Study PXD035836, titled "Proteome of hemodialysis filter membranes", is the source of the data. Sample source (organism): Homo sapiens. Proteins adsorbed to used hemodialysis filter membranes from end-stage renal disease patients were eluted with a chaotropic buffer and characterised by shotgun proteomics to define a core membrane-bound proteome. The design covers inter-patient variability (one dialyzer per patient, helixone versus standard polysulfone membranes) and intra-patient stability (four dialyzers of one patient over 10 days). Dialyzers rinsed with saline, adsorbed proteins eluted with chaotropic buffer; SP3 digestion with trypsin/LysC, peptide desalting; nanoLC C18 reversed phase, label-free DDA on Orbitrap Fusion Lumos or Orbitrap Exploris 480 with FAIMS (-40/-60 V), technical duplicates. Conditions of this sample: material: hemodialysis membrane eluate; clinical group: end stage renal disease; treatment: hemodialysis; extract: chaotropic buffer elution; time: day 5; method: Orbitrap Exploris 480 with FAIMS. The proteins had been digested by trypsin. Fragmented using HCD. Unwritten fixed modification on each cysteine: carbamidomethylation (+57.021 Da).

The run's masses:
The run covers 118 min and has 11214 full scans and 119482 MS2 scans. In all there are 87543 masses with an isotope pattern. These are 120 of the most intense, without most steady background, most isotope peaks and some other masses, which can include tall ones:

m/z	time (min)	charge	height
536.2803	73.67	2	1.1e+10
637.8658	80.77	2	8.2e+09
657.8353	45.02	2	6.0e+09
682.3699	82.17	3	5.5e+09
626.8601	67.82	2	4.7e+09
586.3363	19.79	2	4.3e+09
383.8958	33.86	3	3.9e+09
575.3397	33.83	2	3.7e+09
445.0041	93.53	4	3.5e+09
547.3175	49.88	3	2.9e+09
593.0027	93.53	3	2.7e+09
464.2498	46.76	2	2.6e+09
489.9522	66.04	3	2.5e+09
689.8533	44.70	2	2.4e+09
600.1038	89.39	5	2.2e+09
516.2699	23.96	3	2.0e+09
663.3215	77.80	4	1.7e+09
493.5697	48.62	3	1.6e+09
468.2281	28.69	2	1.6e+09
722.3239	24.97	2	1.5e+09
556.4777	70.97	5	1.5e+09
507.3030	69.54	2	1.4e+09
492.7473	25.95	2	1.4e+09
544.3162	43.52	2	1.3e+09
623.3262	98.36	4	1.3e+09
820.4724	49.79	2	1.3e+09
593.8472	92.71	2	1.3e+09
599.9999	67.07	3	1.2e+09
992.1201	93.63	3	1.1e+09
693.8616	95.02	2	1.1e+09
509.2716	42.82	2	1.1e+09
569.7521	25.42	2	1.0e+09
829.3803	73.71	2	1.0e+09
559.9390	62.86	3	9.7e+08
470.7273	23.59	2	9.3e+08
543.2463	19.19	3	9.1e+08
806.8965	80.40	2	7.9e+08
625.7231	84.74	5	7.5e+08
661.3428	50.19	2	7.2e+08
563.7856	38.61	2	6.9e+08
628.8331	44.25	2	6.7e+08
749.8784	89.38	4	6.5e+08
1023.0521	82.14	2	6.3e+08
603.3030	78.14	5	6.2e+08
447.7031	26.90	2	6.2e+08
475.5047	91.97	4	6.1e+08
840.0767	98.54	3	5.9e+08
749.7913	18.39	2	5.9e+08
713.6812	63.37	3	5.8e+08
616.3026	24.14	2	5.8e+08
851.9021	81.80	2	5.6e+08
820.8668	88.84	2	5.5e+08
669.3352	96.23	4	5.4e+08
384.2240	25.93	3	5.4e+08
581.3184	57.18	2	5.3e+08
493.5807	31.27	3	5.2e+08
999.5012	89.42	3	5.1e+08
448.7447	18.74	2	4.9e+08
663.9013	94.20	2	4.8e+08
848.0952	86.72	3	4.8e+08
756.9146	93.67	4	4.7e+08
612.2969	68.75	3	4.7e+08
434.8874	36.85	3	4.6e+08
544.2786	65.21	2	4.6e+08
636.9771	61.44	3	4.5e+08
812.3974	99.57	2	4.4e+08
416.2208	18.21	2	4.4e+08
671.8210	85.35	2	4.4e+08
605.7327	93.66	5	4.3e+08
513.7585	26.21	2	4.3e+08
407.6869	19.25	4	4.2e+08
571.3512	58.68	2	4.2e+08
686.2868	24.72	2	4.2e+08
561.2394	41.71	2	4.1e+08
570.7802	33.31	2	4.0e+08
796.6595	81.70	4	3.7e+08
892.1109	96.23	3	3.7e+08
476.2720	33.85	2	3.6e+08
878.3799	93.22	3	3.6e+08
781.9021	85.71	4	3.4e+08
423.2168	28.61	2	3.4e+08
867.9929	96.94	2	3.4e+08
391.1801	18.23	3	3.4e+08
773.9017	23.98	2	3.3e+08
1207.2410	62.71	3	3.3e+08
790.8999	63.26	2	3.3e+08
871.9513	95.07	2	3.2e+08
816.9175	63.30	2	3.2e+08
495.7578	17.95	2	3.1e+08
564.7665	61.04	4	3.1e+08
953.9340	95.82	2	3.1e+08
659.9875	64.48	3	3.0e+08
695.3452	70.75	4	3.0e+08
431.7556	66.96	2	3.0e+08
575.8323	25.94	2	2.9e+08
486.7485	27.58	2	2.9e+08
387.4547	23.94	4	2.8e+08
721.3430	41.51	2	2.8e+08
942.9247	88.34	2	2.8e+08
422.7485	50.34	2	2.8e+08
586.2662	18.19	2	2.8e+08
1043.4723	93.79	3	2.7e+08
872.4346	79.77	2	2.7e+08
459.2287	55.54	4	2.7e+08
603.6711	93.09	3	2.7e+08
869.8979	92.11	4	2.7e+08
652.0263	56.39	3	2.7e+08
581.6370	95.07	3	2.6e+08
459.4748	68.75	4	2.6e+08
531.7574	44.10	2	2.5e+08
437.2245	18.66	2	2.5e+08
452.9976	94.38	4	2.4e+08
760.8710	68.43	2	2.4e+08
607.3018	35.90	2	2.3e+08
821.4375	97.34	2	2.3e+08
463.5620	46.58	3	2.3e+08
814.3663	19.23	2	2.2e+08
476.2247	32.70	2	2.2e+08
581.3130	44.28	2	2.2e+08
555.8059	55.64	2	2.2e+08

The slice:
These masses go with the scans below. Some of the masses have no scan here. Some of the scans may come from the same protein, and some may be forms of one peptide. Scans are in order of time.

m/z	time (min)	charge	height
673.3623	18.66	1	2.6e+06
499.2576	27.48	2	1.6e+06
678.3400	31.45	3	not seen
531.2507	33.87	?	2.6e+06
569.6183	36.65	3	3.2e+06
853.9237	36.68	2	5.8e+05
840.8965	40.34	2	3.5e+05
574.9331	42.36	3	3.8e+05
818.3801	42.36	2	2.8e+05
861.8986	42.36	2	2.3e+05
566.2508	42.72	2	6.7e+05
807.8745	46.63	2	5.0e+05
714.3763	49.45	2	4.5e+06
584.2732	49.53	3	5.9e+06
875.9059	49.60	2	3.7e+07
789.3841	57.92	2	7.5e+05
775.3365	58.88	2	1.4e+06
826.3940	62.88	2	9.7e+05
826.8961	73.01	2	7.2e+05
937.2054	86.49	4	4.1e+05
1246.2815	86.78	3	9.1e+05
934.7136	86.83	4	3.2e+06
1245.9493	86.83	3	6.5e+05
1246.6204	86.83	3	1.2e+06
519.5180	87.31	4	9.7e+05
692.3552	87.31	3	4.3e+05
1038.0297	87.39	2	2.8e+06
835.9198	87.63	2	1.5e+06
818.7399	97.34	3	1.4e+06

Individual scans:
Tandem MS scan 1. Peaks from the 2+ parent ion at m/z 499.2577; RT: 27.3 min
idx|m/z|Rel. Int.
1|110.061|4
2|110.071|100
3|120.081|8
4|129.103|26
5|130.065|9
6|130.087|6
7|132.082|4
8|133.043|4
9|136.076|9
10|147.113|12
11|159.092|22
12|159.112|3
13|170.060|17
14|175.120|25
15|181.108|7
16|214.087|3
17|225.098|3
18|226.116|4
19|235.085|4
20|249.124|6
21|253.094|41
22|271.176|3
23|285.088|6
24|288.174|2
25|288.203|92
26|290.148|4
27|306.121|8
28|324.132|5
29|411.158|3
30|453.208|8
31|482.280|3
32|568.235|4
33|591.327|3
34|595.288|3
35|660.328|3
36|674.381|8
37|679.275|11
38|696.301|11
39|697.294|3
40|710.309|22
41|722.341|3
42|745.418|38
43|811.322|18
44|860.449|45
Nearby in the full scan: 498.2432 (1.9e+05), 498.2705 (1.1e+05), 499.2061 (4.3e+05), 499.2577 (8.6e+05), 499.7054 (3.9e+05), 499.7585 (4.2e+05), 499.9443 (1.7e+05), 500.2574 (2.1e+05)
Rank 1: HDASALDIR
Confidence: very high
Alternative assignments: none
Protein: Mannan-binding lectin serine protease 2 (MASP2, O00187)
Marked peaks: H immonium 110.071, y1 175.120, a2 225.098, b2-H2O 235.085, b2 253.094, y2-NH3 271.176, y2 288.203, b3-H2O 306.121, b3 324.132, b4 411.158, b6 595.288, y6 674.381, b7 710.309, y7 745.418, y8 860.449

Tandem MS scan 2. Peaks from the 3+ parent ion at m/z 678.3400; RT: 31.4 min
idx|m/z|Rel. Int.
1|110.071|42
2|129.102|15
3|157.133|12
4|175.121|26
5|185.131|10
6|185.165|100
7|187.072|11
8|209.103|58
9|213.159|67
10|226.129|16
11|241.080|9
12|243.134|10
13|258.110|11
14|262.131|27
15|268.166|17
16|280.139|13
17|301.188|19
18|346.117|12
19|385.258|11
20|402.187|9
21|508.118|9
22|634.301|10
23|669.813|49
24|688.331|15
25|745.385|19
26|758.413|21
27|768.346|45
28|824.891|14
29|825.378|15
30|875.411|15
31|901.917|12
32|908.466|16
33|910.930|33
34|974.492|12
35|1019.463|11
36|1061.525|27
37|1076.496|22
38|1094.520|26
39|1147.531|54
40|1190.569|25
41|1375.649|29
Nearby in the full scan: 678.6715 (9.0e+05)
Rank 1: VLATLCGQESTDTERAPGK
Confidence: very high
Alternative assignments: none
Protein: Mannan-binding lectin serine protease 2 (MASP2, O00187)
Marked peaks: y1-H2O 129.102, internal LA-CO 157.133, internal LA 185.131, a2 185.165, b2 213.159, internal QE 258.110, y3 301.188, internal CGQ 346.117, y13²⁺ 688.331, y7 758.413, y14²⁺ 768.346, y15²⁺ 824.891, y16²⁺ 875.411, y17-H2O²⁺ 901.917, y17²⁺ 910.930, y9 974.492, y10 1061.525, y11 1190.569, y13 1375.649

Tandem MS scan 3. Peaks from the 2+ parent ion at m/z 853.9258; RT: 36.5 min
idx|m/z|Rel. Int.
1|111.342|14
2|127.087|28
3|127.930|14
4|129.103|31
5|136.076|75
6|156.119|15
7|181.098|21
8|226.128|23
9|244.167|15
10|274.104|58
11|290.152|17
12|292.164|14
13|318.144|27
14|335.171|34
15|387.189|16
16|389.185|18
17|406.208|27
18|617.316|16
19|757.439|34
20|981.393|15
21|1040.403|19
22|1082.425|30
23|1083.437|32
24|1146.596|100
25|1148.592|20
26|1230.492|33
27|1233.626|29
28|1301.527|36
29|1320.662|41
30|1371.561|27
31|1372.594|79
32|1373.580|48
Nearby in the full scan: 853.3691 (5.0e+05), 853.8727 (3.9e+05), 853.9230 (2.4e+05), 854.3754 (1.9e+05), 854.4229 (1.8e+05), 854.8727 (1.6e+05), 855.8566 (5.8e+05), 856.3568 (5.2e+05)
Rank 1: SGELSSPEYPRPYPK
Confidence: high
Alternative assignments: none
Protein: Mannan-binding lectin serine protease 2 (MASP2, O00187)
Marked peaks: y1-H2O 129.103, Y immonium 136.076, y2 244.167, b3 274.104, b4 387.189, y10²⁺ 617.316, y6 757.439, y9 1146.596, y10 1233.626, y11 1320.662

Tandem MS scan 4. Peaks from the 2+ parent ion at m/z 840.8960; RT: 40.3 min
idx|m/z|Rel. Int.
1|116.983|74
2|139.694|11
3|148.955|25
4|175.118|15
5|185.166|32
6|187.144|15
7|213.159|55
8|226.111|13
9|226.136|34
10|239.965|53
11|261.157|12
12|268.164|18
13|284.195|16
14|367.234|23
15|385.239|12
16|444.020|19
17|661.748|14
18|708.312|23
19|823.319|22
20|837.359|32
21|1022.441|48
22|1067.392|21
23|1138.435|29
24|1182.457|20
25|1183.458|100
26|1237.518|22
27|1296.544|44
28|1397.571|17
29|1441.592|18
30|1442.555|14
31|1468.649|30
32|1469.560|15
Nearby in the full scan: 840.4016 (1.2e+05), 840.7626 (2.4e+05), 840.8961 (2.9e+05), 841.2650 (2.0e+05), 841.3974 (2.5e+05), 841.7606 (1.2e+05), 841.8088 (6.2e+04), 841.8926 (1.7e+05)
Rank 1: VLATLCGQ[+0.9840]ESTDTER
Confidence: low
Alternative assignments: VLATLCGQESTDTER isolated at M+1 (very low)
A deamidated peptide is hard to tell from a heavier isotope of the unmodified one.
Protein: Mannan-binding lectin serine protease 2 (MASP2, O00187), if the peptide is right
Marked peaks, assuming the first: y1 175.118, a2 185.166, b2 213.159, b3 284.195, b4-H2O 367.234, b4 385.239, y6 708.312, y7 837.359, y10 1183.458, y11 1296.544, y12 1397.571, y13 1468.649

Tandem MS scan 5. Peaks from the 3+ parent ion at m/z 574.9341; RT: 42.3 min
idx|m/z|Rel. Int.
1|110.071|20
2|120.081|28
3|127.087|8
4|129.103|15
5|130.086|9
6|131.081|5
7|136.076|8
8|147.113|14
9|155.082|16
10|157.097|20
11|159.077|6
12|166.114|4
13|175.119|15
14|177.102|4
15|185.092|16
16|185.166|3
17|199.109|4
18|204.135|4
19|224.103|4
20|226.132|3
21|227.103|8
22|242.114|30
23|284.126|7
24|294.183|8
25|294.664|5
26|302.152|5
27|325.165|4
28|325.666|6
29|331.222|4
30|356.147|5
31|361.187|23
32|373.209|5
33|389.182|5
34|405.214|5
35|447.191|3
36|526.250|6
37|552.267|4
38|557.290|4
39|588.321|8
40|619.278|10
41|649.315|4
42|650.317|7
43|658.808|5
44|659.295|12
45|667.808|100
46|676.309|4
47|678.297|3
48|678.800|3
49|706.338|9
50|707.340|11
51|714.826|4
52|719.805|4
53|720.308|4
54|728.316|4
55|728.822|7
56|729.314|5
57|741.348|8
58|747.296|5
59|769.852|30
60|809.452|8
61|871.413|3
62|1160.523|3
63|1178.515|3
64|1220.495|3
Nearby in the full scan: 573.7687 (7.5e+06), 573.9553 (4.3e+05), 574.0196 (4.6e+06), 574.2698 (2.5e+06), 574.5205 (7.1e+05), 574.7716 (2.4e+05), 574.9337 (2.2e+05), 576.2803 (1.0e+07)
Rank 1: SPGFPGEYANDQERR
Confidence: very high
Alternative assignments: none
Protein: Mannan-binding lectin serine protease 2 (MASP2, O00187)
Marked peaks: F immonium 120.081, internal PG-CO 127.087, Y immonium 136.076, internal PG 155.082, a2 157.097, y2²⁺ 166.114, y1 175.119, b2 185.092, b3-H2O 224.103, b3 242.114, internal PGE 284.126, y4²⁺ 294.664, internal PGF 302.152, y2 331.222, a4 361.187, b4 389.182, internal PGEY 447.191, y8²⁺ 526.250, y4 588.321, y10²⁺ 619.278, y11-H2O²⁺ 658.808, y11-NH3²⁺ 659.295, y11²⁺ 667.808, y12²⁺ 741.348, y13²⁺ 769.852

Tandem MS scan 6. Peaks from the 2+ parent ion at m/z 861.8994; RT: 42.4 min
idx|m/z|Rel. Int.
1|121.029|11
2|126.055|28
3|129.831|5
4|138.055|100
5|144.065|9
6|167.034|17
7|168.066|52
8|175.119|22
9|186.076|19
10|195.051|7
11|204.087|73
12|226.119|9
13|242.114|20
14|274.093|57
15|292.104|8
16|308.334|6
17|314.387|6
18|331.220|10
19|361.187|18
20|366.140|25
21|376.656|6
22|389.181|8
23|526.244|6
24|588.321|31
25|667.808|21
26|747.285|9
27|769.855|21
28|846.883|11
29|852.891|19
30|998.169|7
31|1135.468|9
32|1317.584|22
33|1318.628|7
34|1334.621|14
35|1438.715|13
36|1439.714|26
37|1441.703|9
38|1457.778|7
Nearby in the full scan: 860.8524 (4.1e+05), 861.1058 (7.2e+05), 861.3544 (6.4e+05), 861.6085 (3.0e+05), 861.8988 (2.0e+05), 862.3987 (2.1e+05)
The same neutral mass as scan 5, at another charge and at about the same time. Shared peaks include that scan's b3, b4, y1, y2, y4, y8²⁺, y11²⁺ and y13²⁺.
Rank 1: SPGFPGEYANDQERR
Confidence: very high
Alternative assignments: none
Protein: Mannan-binding lectin serine protease 2 (MASP2, O00187)
Marked peaks: y1 175.119, b3 242.114, y2 331.220, a4 361.187, b4 389.181, y8²⁺ 526.244, y4 588.321, y11²⁺ 667.808, y13²⁺ 769.855, parent-H2O²⁺ 852.891, b11 1135.468, y11-NH3 1317.584, y11 1334.621

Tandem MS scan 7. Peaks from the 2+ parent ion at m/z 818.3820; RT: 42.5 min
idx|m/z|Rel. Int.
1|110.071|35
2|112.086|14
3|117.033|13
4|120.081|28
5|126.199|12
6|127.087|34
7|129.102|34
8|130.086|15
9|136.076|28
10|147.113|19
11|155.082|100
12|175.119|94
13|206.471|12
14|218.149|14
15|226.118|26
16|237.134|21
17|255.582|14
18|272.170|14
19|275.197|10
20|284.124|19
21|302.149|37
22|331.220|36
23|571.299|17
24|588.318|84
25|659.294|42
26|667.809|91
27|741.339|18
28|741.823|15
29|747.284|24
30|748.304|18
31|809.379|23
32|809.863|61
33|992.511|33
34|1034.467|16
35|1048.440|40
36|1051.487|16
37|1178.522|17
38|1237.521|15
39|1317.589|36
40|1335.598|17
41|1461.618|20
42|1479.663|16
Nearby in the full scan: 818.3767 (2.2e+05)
Against scan 5, this peptide measures about 87.03 Da lighter. The two peak together, so the shorter may have broken off the longer in the ion source. The peaks in common include scan 5's y1, y2, y4, y11²⁺ and y12²⁺. Shifted by that mass: that scan's b3 to 155.082 (b2 here), b4 to 302.149 (b3 here).
Rank 1: PGFPGEYANDQERR
Confidence: high
Alternative assignments: none
Protein: Mannan-binding lectin serine protease 2 (MASP2, O00187)
Marked peaks: R-NH3 immonium 112.086, F immonium 120.081, a2 127.087, Y immonium 136.076, b2 155.082, y1 175.119, internal PGE 284.124, b3 302.149, y2 331.220, y4-NH3 571.299, y4 588.318, y11-NH3²⁺ 659.294, y11²⁺ 667.809, y12²⁺ 741.339, parent-H2O²⁺ 809.379, parent-NH3²⁺ 809.863, y8-NH3 1034.467, b10 1048.440, y8 1051.487, y11-NH3 1317.589, b13 1461.618

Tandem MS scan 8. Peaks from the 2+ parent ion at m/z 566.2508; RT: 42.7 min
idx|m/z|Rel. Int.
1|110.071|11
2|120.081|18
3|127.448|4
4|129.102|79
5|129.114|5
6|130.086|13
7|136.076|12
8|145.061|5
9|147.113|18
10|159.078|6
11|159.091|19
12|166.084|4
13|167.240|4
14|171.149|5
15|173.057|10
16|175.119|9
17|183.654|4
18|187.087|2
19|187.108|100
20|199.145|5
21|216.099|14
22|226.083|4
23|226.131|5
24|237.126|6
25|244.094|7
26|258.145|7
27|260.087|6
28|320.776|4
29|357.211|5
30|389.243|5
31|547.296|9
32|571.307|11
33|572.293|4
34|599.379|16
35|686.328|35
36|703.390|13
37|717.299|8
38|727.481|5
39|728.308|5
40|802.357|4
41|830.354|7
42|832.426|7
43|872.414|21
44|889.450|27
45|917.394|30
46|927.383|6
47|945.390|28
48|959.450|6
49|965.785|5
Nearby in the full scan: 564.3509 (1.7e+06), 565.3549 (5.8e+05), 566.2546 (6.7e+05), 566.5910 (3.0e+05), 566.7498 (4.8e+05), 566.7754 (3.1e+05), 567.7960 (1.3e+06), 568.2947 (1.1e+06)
Rank 1: DGSWDRPMPA
Confidence: very high
Alternative assignments: none
Protein: Mannan-binding lectin serine protease 2 (MASP2, O00187)
Marked peaks: R immonium 129.114, a2 145.061, W immonium 159.091, b2 173.057, y2 187.108, b3 260.087, y5 571.307, y6 686.328, b6 717.299, y7 872.414, a8 917.394, b8-H2O 927.383, b8 945.390, y8 959.450

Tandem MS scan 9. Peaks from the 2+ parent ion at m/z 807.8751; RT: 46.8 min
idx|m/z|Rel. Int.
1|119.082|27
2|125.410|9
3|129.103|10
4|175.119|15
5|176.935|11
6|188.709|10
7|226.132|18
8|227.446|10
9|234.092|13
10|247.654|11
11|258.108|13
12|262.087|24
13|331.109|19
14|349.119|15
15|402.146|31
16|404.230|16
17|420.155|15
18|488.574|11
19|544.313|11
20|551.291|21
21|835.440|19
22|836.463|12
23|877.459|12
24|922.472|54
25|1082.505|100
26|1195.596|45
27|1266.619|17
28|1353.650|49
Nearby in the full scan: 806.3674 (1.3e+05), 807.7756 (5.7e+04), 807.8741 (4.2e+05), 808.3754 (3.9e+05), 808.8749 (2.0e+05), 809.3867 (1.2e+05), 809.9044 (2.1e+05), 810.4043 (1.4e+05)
Rank 1: TCSALCSGQVFTQR
Confidence: very high
Alternative assignments: none
Protein: Mannan-binding lectin serine protease 2 (MASP2, O00187)
Marked peaks: y1 175.119, a2 234.092, b2 262.087, b3-H2O 331.109, b3 349.119, b4-H2O 402.146, y3 404.230, b4 420.155, y4 551.291, y7 835.440, y8 922.472, y9 1082.505, y10 1195.596, y11 1266.619, y12 1353.650

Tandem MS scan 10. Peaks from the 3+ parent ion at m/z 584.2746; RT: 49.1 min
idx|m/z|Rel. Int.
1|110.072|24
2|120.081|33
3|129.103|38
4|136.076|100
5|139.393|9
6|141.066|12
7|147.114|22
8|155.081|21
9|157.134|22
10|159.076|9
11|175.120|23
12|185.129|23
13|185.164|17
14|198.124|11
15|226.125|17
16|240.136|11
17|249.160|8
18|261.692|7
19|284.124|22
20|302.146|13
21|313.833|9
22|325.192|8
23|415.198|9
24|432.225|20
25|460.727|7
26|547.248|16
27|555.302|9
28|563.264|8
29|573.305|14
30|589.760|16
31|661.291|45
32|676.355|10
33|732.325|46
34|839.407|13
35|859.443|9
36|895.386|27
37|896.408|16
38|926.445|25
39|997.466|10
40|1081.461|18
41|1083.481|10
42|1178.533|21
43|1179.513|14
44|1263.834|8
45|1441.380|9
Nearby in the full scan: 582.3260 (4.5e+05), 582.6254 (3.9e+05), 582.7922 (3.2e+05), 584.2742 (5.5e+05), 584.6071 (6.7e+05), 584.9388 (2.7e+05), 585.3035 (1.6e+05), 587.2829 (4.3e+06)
Rank 1: LASPGFPGEYANDQER
Confidence: very high
Alternative assignments: none
Protein: Mannan-binding lectin serine protease 2 (MASP2, O00187)
Marked peaks: F immonium 120.081, Y immonium 136.076, internal AS-H2O 141.066, internal PG 155.081, a2 157.134, internal AS 159.076, y1 175.120, b2 185.129, internal PGE 284.124, y3-NH3 415.198, y3 432.225, y4 547.248, b6-H2O 555.302, b6 573.305, y10²⁺ 589.760, y5 661.291, y6 732.325, y7 895.386, y9 1081.461

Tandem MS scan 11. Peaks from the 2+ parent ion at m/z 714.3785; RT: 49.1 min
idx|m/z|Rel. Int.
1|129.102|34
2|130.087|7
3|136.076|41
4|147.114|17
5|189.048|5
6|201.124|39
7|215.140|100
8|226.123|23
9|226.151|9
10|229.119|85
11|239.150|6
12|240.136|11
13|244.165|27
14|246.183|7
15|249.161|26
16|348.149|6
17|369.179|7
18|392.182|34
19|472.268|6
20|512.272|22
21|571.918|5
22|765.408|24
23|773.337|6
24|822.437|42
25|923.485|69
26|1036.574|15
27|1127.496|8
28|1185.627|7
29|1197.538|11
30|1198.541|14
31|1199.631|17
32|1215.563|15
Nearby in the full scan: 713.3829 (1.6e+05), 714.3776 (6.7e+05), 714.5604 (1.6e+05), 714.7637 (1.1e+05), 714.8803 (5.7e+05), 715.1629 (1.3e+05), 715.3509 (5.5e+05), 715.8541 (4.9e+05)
Rank 1: VEYITGPGVTTYK
Confidence: very high
Alternative assignments: none
Protein: Mannan-binding lectin serine protease 2 (MASP2, O00187)
Marked peaks: y1-H2O 129.102, y1-NH3 130.087, Y immonium 136.076, y1 147.114, a2 201.124, internal IT 215.140, b2 229.119, b3 392.182, y4 512.272, y7 765.408, y8 822.437, y9 923.485, y10 1036.574, y11 1199.631

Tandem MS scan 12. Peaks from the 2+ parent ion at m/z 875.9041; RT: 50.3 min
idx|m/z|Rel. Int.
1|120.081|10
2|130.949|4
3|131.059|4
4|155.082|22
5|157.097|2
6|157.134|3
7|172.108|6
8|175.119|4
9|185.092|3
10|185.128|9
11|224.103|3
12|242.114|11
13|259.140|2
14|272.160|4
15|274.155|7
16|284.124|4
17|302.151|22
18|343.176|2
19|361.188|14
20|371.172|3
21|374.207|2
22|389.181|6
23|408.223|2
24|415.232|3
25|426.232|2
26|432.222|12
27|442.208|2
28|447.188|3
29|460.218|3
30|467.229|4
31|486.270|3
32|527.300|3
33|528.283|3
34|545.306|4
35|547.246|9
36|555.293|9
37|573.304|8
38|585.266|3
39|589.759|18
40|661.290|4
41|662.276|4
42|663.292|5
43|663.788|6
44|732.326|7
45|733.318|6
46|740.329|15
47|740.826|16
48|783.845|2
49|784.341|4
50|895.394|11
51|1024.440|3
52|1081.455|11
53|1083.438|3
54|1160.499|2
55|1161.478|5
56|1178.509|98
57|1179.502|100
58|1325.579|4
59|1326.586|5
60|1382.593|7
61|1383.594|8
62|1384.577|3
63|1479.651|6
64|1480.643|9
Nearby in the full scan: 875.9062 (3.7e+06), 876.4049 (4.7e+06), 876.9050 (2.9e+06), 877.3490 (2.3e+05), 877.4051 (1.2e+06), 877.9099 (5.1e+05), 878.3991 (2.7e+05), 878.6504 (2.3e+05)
Same neutral mass as scan 10, in a different charge state. The peaks in common include that scan's y1, y3, y4, y5, y6, y7, y9 and y10²⁺.
Rank 1: LASPGFPGEYANDQER
Confidence: very high
Alternative assignments: none
Protein: Mannan-binding lectin serine protease 2 (MASP2, O00187)
Marked peaks: F immonium 120.081, internal PG 155.082, internal SP-CO 157.097, a2 157.134, y1 175.119, internal SP 185.092, b2 185.128, internal SPG-H2O 224.103, internal SPG 242.114, b3 272.160, internal PGE 284.124, internal PGF 302.151, internal SPGF 389.181, b5-H2O 408.223, b5 426.232, y3 432.222, internal PGEY 447.188, a6 545.306, y4 547.246, b6-H2O 555.293, b6 573.304, internal PGFPGE 585.266, y10²⁺ 589.759, y5 661.290, y11²⁺ 663.292, y11²⁺ 13C 663.788, y6 732.326, y13²⁺ 740.329, y13²⁺ 13C 740.826, y14²⁺ 783.845, y7 895.394, y8 1024.440, y9 1081.455, y10-H2O 1160.499, y10-NH3 1161.478, y10 1178.509, y10 13C 1179.502, y11 1325.579, y11 13C 1326.586, y12 1382.593, y12 13C 1383.594, y13 1479.651, y13 13C 1480.643

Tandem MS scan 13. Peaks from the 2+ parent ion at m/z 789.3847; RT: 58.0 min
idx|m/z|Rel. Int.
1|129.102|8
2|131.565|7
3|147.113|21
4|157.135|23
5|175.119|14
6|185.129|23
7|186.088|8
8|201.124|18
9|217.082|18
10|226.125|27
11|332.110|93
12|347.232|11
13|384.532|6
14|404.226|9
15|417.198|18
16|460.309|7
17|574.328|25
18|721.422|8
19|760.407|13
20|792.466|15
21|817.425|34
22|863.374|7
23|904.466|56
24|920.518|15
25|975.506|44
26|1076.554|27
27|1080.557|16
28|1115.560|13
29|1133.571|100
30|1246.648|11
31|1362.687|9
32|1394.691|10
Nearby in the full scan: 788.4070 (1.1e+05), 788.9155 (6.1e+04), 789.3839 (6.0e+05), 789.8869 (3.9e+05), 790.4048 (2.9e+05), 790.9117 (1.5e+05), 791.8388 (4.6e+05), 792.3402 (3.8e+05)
Rank 1: TDDIGTASGWGLTQR
Confidence: very high
Alternative assignments: none
Protein: Mannan-binding lectin serine protease 2 (MASP2, O00187)
Marked peaks: y1 175.119, b2 217.082, b3 332.110, y3 404.226, y5 574.328, y6 760.407, y7 817.425, y8 904.466, y9 975.506, y10 1076.554, y11-H2O 1115.560, y11 1133.571, y12 1246.648
Probably co-isolated: AIANECQANFISIK [z=2] - y1 147.113, b2 185.129, y3 347.232, y6 721.422, y7 792.466, y8 920.518, y9 1080.557

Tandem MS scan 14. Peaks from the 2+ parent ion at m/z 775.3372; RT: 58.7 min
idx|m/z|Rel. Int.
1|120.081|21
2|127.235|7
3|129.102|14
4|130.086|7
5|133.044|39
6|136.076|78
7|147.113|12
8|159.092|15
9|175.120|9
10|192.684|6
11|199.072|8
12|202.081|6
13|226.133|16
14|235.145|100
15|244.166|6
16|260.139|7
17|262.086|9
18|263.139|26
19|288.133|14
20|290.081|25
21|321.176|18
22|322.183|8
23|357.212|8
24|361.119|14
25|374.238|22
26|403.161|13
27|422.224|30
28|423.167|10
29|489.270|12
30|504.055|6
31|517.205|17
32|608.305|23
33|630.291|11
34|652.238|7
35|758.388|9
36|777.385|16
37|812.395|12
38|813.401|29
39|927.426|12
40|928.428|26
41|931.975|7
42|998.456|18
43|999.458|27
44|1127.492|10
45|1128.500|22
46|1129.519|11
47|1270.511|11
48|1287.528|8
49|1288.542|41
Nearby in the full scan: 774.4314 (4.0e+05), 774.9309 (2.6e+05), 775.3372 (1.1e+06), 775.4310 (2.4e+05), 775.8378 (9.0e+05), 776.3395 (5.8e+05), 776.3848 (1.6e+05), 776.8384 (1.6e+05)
Rank 1: YVCEADGFWTSSK
Confidence: very high
Alternative assignments: none
Protein: Mannan-binding lectin serine protease 2 (MASP2, O00187)
Marked peaks: F immonium 120.081, y1-H2O 129.102, y1-NH3 130.086, C(cam) immonium 133.044, Y immonium 136.076, y1 147.113, W immonium 159.092, a2 235.145, internal WT-CO 260.139, internal CE-CO 262.086, b2 263.139, internal WT 288.133, internal CE 290.081, y3 321.176, internal CEA 361.119, y4 422.224, b3 423.167, y5 608.305, y7 812.395, y8 927.426, y9 998.456, y10 1127.492, y11-NH3 1270.511, y11 1287.528

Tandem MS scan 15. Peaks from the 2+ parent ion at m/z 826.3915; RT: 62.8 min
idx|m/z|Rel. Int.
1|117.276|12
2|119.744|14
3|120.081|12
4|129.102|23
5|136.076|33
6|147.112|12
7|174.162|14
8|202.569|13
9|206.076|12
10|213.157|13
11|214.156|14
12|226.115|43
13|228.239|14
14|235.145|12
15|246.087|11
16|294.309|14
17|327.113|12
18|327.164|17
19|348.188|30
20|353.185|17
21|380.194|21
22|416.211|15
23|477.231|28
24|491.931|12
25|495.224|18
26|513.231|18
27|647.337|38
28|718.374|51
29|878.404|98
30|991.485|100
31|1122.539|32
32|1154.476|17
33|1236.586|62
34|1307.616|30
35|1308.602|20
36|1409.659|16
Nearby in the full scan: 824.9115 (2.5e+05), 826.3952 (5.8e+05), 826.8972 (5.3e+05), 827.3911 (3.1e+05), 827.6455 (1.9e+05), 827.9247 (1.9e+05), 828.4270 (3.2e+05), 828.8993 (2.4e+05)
Rank 1: GSVTANMLCAGLESGGK
Confidence: very high
Alternative assignments: none
Protein: Mannan-binding lectin serine protease 2 (MASP2, O00187)
Marked peaks: y1-H2O 129.102, y1 147.112, b3-H2O 226.115, b4-H2O 327.164, y4 348.188, b5 416.211, y5 477.231, b6-NH3 513.231, y7 647.337, y8 718.374, y9 878.404, y10 991.485, y11 1122.539, y12 1236.586, y13 1307.616

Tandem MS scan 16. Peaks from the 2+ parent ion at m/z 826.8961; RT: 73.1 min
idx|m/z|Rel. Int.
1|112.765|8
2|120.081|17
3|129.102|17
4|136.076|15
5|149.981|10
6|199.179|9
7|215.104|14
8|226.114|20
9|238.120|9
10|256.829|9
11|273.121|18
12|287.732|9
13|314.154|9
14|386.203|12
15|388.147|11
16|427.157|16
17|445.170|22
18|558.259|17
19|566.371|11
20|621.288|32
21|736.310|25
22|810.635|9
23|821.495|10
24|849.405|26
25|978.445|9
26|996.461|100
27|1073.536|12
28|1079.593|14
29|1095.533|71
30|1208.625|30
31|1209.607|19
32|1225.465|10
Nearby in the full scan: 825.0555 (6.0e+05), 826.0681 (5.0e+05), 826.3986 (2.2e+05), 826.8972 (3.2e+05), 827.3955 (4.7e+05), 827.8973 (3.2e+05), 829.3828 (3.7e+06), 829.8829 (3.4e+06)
Rank 1: GDSGGALVFLDSETER
Confidence: high
Alternative assignments: none
Protein: Mannan-binding lectin serine protease 2 (MASP2, O00187)
Marked peaks: F immonium 120.081, internal SGGA 273.121, b6-H2O 427.157, b6 445.170, b7 558.259, y5 621.288, y6 736.310, y7 849.405, y8-H2O 978.445, y8 996.461, y9 1095.533, y10 1208.625

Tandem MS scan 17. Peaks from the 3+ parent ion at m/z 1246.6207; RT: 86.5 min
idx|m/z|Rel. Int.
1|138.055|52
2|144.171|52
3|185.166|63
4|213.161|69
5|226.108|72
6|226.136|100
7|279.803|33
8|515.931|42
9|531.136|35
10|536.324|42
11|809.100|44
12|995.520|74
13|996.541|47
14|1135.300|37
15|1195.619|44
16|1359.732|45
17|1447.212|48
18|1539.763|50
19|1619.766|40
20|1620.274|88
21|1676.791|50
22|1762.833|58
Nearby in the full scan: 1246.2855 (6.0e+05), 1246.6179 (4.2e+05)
Rank 1: VLATLCGQESTDTERAPGKDTFYSLGSSLDITFR isolated at M+2
Confidence: low
Alternative assignments: none
Protein: Mannan-binding lectin serine protease 2 (MASP2, O00187), if the peptide is right
Marked peaks: a2 185.166, b2 213.161, y4 536.324, y9 995.520, y11 1195.619, y26²⁺ 1447.212, y28²⁺ 1539.763, y29²⁺ 1619.766, y29²⁺ 13C 1620.274

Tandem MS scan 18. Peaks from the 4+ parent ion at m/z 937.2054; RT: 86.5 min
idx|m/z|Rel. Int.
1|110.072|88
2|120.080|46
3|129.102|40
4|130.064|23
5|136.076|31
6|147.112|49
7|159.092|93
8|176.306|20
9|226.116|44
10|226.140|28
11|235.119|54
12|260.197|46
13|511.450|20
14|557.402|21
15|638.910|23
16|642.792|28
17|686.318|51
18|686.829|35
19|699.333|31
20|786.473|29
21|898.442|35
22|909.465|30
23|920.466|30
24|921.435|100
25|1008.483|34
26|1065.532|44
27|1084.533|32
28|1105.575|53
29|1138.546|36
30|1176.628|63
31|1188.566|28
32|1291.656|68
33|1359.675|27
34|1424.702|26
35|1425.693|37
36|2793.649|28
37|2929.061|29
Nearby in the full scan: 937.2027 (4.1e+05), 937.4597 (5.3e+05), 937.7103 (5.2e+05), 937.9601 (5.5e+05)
Rank 1: LSPHYTQAWSEAVFIHEGYTHDAGFDNDIALIK
Confidence: high
Alternative assignments: none
Protein: Mannan-binding lectin serine protease 2 (MASP2, O00187)
Marked peaks: H immonium 110.072, F immonium 120.080, y1-H2O 129.102, Y immonium 136.076, y1 147.112, W immonium 159.092, internal PH 235.119, y2 260.197, y5 557.402, b12²⁺ 686.318, b6 699.333, y7 786.473, b8 898.442, y18²⁺ 1008.483, b9 1084.533, y10 1105.575, y20²⁺ 1138.546, y11 1176.628, y12 1291.656, y25²⁺ 1424.702

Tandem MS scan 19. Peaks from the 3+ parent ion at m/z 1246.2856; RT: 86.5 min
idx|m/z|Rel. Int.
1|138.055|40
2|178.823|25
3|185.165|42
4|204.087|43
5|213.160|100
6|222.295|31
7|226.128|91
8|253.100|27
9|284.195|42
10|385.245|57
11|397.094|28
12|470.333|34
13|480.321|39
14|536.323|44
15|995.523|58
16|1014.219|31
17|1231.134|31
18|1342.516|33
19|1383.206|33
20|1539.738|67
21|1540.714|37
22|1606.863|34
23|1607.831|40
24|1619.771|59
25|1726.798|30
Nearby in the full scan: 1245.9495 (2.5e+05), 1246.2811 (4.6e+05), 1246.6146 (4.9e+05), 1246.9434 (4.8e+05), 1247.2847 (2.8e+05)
Rank 1: VLATLCGQESTDTERAPGKDTFYSLGSSLDITFR isolated at M+1
Confidence: low
Alternative assignments: none
Protein: Mannan-binding lectin serine protease 2 (MASP2, O00187), if the peptide is right
Marked peaks: a2 185.165, b2 213.160, b3 284.195, b4 385.245, b5-H2O 480.321, y4 536.323, y9 995.523, y22²⁺ 1231.134, y28²⁺ 1539.738, y29²⁺ 1619.771, y31²⁺ 1726.798

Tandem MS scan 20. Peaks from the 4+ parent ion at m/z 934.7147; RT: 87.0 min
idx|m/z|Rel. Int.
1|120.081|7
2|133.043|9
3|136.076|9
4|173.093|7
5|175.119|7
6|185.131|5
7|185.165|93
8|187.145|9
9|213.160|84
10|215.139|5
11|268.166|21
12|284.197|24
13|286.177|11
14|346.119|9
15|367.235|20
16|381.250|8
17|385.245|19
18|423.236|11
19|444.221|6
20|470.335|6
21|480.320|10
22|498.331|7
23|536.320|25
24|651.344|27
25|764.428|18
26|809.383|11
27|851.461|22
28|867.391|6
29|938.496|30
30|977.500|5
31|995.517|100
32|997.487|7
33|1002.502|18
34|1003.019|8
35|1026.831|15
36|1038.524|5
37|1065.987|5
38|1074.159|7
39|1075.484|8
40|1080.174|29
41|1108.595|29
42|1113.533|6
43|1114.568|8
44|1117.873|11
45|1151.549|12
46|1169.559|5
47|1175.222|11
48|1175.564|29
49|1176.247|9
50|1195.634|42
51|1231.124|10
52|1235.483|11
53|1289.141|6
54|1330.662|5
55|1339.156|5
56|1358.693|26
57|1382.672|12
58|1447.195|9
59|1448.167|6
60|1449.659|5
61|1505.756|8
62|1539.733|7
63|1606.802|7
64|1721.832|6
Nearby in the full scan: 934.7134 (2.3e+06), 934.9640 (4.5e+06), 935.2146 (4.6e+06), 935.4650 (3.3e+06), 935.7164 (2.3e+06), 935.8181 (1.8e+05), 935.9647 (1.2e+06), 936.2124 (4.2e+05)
Rank 1: VLATLCGQESTDTERAPGKDTFYSLGSSLDITFR
Confidence: very high
Alternative assignments: none
Protein: Mannan-binding lectin serine protease 2 (MASP2, O00187)
Marked peaks: F immonium 120.081, C(cam) immonium 133.043, Y immonium 136.076, internal AT 173.093, y1 175.119, a2 185.165, internal TL-CO 187.145, b2 213.160, internal TL 215.139, internal LAT-H2O 268.166, b3 284.197, internal LAT 286.177, internal CGQ 346.119, b4-H2O 367.235, b4 385.245, y3 423.236, a5 470.335, b5-H2O 480.320, b5 498.331, y4 536.320, y5 651.344, y6 764.428, y7 851.461, y8 938.496, y9-H2O 977.500, y9 995.517, y18²⁺ 1002.502, y28³⁺ 1026.831, y29³⁺ 1080.174, y10 1108.595, y30³⁺ 1117.873, y31³⁺ 1151.549, y32³⁺ 1175.222, y32³⁺ 13C 1175.564, y11 1195.634, y22²⁺ 1231.124, y24-NH3²⁺ 1330.662, y24²⁺ 1339.156, y12 1358.693, y25²⁺ 1382.672, y26²⁺ 1447.195, y13 1505.756, y28²⁺ 1539.733, y14 1606.802, y15 1721.832

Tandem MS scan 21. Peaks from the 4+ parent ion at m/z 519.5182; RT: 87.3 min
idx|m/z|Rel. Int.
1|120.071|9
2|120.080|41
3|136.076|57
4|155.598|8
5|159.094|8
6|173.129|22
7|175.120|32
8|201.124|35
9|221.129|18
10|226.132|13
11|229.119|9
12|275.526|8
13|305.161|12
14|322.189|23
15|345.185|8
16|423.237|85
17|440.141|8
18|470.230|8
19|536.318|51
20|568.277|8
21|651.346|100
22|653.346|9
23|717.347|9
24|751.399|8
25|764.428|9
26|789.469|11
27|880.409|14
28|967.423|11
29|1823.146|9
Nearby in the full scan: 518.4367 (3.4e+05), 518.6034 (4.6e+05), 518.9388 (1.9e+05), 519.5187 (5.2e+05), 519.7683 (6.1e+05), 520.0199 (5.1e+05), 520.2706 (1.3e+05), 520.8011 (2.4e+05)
Compared with scan 20, this peptide measures about 1660.79 Da lighter. Recurring here: scan 20's y1, y3, y4, y5 and y6.
Rank 1: APGKDTFYSLGSSLDITFR
Confidence: high
Alternative assignments: none
Protein: Mannan-binding lectin serine protease 2 (MASP2, O00187)
Marked peaks: F immonium 120.080, Y immonium 136.076, internal SL-CO 173.129, y1 175.120, internal SL 201.124, internal LD 229.119, y2-NH3 305.161, y2 322.189, y3 423.237, y4 536.318, y5 651.346, b7 717.347, y6 764.428, b8 880.409

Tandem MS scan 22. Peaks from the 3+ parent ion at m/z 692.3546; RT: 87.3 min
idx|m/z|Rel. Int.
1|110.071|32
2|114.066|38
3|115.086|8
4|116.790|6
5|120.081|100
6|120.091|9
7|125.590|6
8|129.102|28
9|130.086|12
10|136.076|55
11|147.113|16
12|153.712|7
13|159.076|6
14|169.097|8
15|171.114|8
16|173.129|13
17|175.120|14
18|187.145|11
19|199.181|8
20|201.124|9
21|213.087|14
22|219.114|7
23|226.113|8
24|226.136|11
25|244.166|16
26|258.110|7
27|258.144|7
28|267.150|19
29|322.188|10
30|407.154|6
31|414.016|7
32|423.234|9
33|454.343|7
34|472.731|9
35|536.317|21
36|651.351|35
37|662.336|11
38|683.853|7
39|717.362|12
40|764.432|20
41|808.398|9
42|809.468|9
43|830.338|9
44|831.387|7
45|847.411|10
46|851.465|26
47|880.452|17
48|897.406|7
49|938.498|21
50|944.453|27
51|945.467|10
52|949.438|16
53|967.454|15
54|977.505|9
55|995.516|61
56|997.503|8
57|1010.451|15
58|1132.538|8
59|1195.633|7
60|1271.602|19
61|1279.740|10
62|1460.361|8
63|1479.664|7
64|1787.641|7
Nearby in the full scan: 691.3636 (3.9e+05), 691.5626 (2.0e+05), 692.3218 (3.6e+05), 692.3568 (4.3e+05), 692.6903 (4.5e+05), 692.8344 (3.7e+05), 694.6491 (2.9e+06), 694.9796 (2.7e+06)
Same neutral mass as scan 21, in a different charge state and at about the same time. Shared peaks include that scan's b7, y1, y2, y3, y4, y5 and y6.
Rank 1: APGKDTFYSLGSSLDITFR
Confidence: very high
Alternative assignments: none
Protein: Mannan-binding lectin serine protease 2 (MASP2, O00187)
Marked peaks: F immonium 120.081, Y immonium 136.076, b2 169.097, internal LG 171.114, internal SL-CO 173.129, y1 175.120, internal SL 201.124, internal SLG 258.144, y2 322.188, y3 423.234, y4 536.317, y5 651.351, b7 717.362, y6 764.432, y7 851.465, y8 938.498, y17-NH3²⁺ 945.467, b9-H2O 949.438, b9 967.454, y9-H2O 977.505, y9 995.516, y11 1195.633

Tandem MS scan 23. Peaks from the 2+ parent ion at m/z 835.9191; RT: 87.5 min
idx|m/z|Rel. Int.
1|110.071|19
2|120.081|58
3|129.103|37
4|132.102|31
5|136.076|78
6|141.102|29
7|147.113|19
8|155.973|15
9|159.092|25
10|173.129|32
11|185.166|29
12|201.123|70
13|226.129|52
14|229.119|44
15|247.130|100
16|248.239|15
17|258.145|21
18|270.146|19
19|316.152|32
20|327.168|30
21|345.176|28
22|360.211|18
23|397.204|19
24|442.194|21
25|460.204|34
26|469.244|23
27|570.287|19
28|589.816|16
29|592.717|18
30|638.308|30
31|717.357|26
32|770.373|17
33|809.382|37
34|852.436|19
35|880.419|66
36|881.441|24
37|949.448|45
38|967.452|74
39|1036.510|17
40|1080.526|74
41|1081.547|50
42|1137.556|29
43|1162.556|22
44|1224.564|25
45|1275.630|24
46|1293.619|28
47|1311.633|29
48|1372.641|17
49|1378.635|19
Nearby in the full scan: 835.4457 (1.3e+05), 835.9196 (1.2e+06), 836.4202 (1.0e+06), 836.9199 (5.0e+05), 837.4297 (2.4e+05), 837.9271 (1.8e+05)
Relative to scan 22, this peptide measures about 404.22 Da lighter. The peaks in common include scan 22's b7 and b9. Moved by the same mass: scan 22's y4 to 132.102 (y1 here), y5 to 247.130 (y2 here), y6 to 360.211 (y3 here).
Rank 1: APGKDTFYSLGSSLDI
Confidence: very high
Alternative assignments: none
Protein: Mannan-binding lectin serine protease 2 (MASP2, O00187)
Marked peaks: F immonium 120.081, y1 132.102, Y immonium 136.076, a2 141.102, internal SL-CO 173.129, internal SL 201.123, y2-H2O 229.119, y2 247.130, internal SLG 258.145, internal SLD 316.152, internal KDT-H2O 327.168, internal KDT 345.176, y3 360.211, b5 469.244, b6 570.287, b7 717.357, b15²⁺ 770.373, b8 880.419, b9-H2O 949.448, b9 967.452, b10 1080.526, b11 1137.556, b13-H2O 1293.619, b13 1311.633

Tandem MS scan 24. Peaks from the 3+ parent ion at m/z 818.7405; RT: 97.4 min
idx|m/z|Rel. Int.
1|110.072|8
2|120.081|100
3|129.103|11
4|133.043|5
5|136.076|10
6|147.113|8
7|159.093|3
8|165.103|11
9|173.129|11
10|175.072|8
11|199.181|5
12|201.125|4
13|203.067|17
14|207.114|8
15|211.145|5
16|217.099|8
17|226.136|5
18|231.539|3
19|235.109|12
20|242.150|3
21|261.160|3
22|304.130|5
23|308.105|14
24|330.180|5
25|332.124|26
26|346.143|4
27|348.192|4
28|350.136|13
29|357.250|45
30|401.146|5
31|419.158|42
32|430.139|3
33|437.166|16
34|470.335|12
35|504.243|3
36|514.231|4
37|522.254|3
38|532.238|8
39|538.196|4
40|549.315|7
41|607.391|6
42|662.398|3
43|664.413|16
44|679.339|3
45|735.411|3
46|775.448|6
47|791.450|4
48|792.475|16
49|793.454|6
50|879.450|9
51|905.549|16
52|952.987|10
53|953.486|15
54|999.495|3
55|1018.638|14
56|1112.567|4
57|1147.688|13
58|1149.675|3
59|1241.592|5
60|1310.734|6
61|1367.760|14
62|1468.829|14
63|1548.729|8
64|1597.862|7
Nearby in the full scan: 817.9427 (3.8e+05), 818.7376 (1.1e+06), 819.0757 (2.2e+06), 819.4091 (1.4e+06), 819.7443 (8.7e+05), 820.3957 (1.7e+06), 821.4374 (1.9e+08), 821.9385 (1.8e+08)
Rank 1: DSFSIFCETGYELLQGHLPLK
Confidence: very high
Alternative assignments: none
Protein: Mannan-binding lectin serine protease 2 (MASP2, O00187)
Marked peaks: H immonium 110.072, F immonium 120.081, y1-H2O 129.103, C(cam) immonium 133.043, Y immonium 136.076, y1 147.113, internal SI-CO 173.129, a2 175.072, internal SI 201.125, b2 203.067, internal SF-CO 207.114, internal LP 211.145, internal SF-H2O 217.099, internal SF 235.109, internal LQ 242.150, internal IF 261.160, internal FC 308.105, internal FSI-H2O 330.180, b3-H2O 332.124, internal FSI 348.192, b3 350.136, y3 357.250, b4-H2O 419.158, b4 437.166, y4 470.335, b5-H2O 532.238, internal FCET 538.196, y5 607.391, y6 664.413, y7-NH3 775.448, y7 792.475, y15²⁺ 879.450, y8 905.549, y16²⁺ 952.987, y16²⁺ 13C 953.486, y9 1018.638, y10 1147.688, y11 1310.734, y12 1367.760, y13 1468.829, y14 1597.862

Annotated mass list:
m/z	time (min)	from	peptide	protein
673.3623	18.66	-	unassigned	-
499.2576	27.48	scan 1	HDASALDIR	MASP2
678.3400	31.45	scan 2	VLATLCGQESTDTERAPGK	MASP2
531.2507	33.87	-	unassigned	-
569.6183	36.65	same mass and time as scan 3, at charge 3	SGELSSPEYPRPYPK	MASP2
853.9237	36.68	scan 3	SGELSSPEYPRPYPK	MASP2
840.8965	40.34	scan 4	VLATLCGQ[+0.9840]ESTDTER (uncertain)	MASP2, if the peptide is right
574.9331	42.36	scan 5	SPGFPGEYANDQERR	MASP2
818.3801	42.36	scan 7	PGFPGEYANDQERR	MASP2
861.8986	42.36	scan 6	SPGFPGEYANDQERR	MASP2
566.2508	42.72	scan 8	DGSWDRPMPA	MASP2
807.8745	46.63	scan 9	TCSALCSGQVFTQR	MASP2
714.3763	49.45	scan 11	VEYITGPGVTTYK	MASP2
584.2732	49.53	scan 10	LASPGFPGEYANDQER	MASP2
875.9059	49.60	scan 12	LASPGFPGEYANDQER	MASP2
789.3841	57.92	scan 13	TDDIGTASGWGLTQR	MASP2
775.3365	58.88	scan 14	YVCEADGFWTSSK	MASP2
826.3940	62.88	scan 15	GSVTANMLCAGLESGGK	MASP2
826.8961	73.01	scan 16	GDSGGALVFLDSETER	MASP2
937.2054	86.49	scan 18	LSPHYTQAWSEAVFIHEGYTHDAGFDNDIALIK	MASP2
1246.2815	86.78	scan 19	VLATLCGQESTDTERAPGKDTFYSLGSSLDITFR isolated at M+1 (uncertain)	MASP2, if the peptide is right
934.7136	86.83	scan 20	VLATLCGQESTDTERAPGKDTFYSLGSSLDITFR	MASP2
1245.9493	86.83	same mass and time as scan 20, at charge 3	VLATLCGQESTDTERAPGKDTFYSLGSSLDITFR	MASP2
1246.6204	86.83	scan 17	VLATLCGQESTDTERAPGKDTFYSLGSSLDITFR isolated at M+2 (uncertain)	MASP2, if the peptide is right
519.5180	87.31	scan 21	APGKDTFYSLGSSLDITFR	MASP2
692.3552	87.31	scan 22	APGKDTFYSLGSSLDITFR	MASP2
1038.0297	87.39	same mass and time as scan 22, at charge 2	APGKDTFYSLGSSLDITFR	MASP2
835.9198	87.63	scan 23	APGKDTFYSLGSSLDI	MASP2
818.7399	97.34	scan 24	DSFSIFCETGYELLQGHLPLK	MASP2

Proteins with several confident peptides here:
- Scans 1, 2, 3, 5, 6, 7, 8, 9, 10, 11, 12, 13, 14, 15, 16, 18, 20, 21, 22, 23 and 24: 18 peptides of Mannan-binding lectin serine protease 2 (MASP2, O00187). These scans cover residues 30-46, 85-118, 179-207, 322-342, 351-360, 377-389, 410-422, 490-498, 505-537, 564-578, 610-626 and 631-646 of its 686 residues. Scans 4, 17 and 19 may belong here too.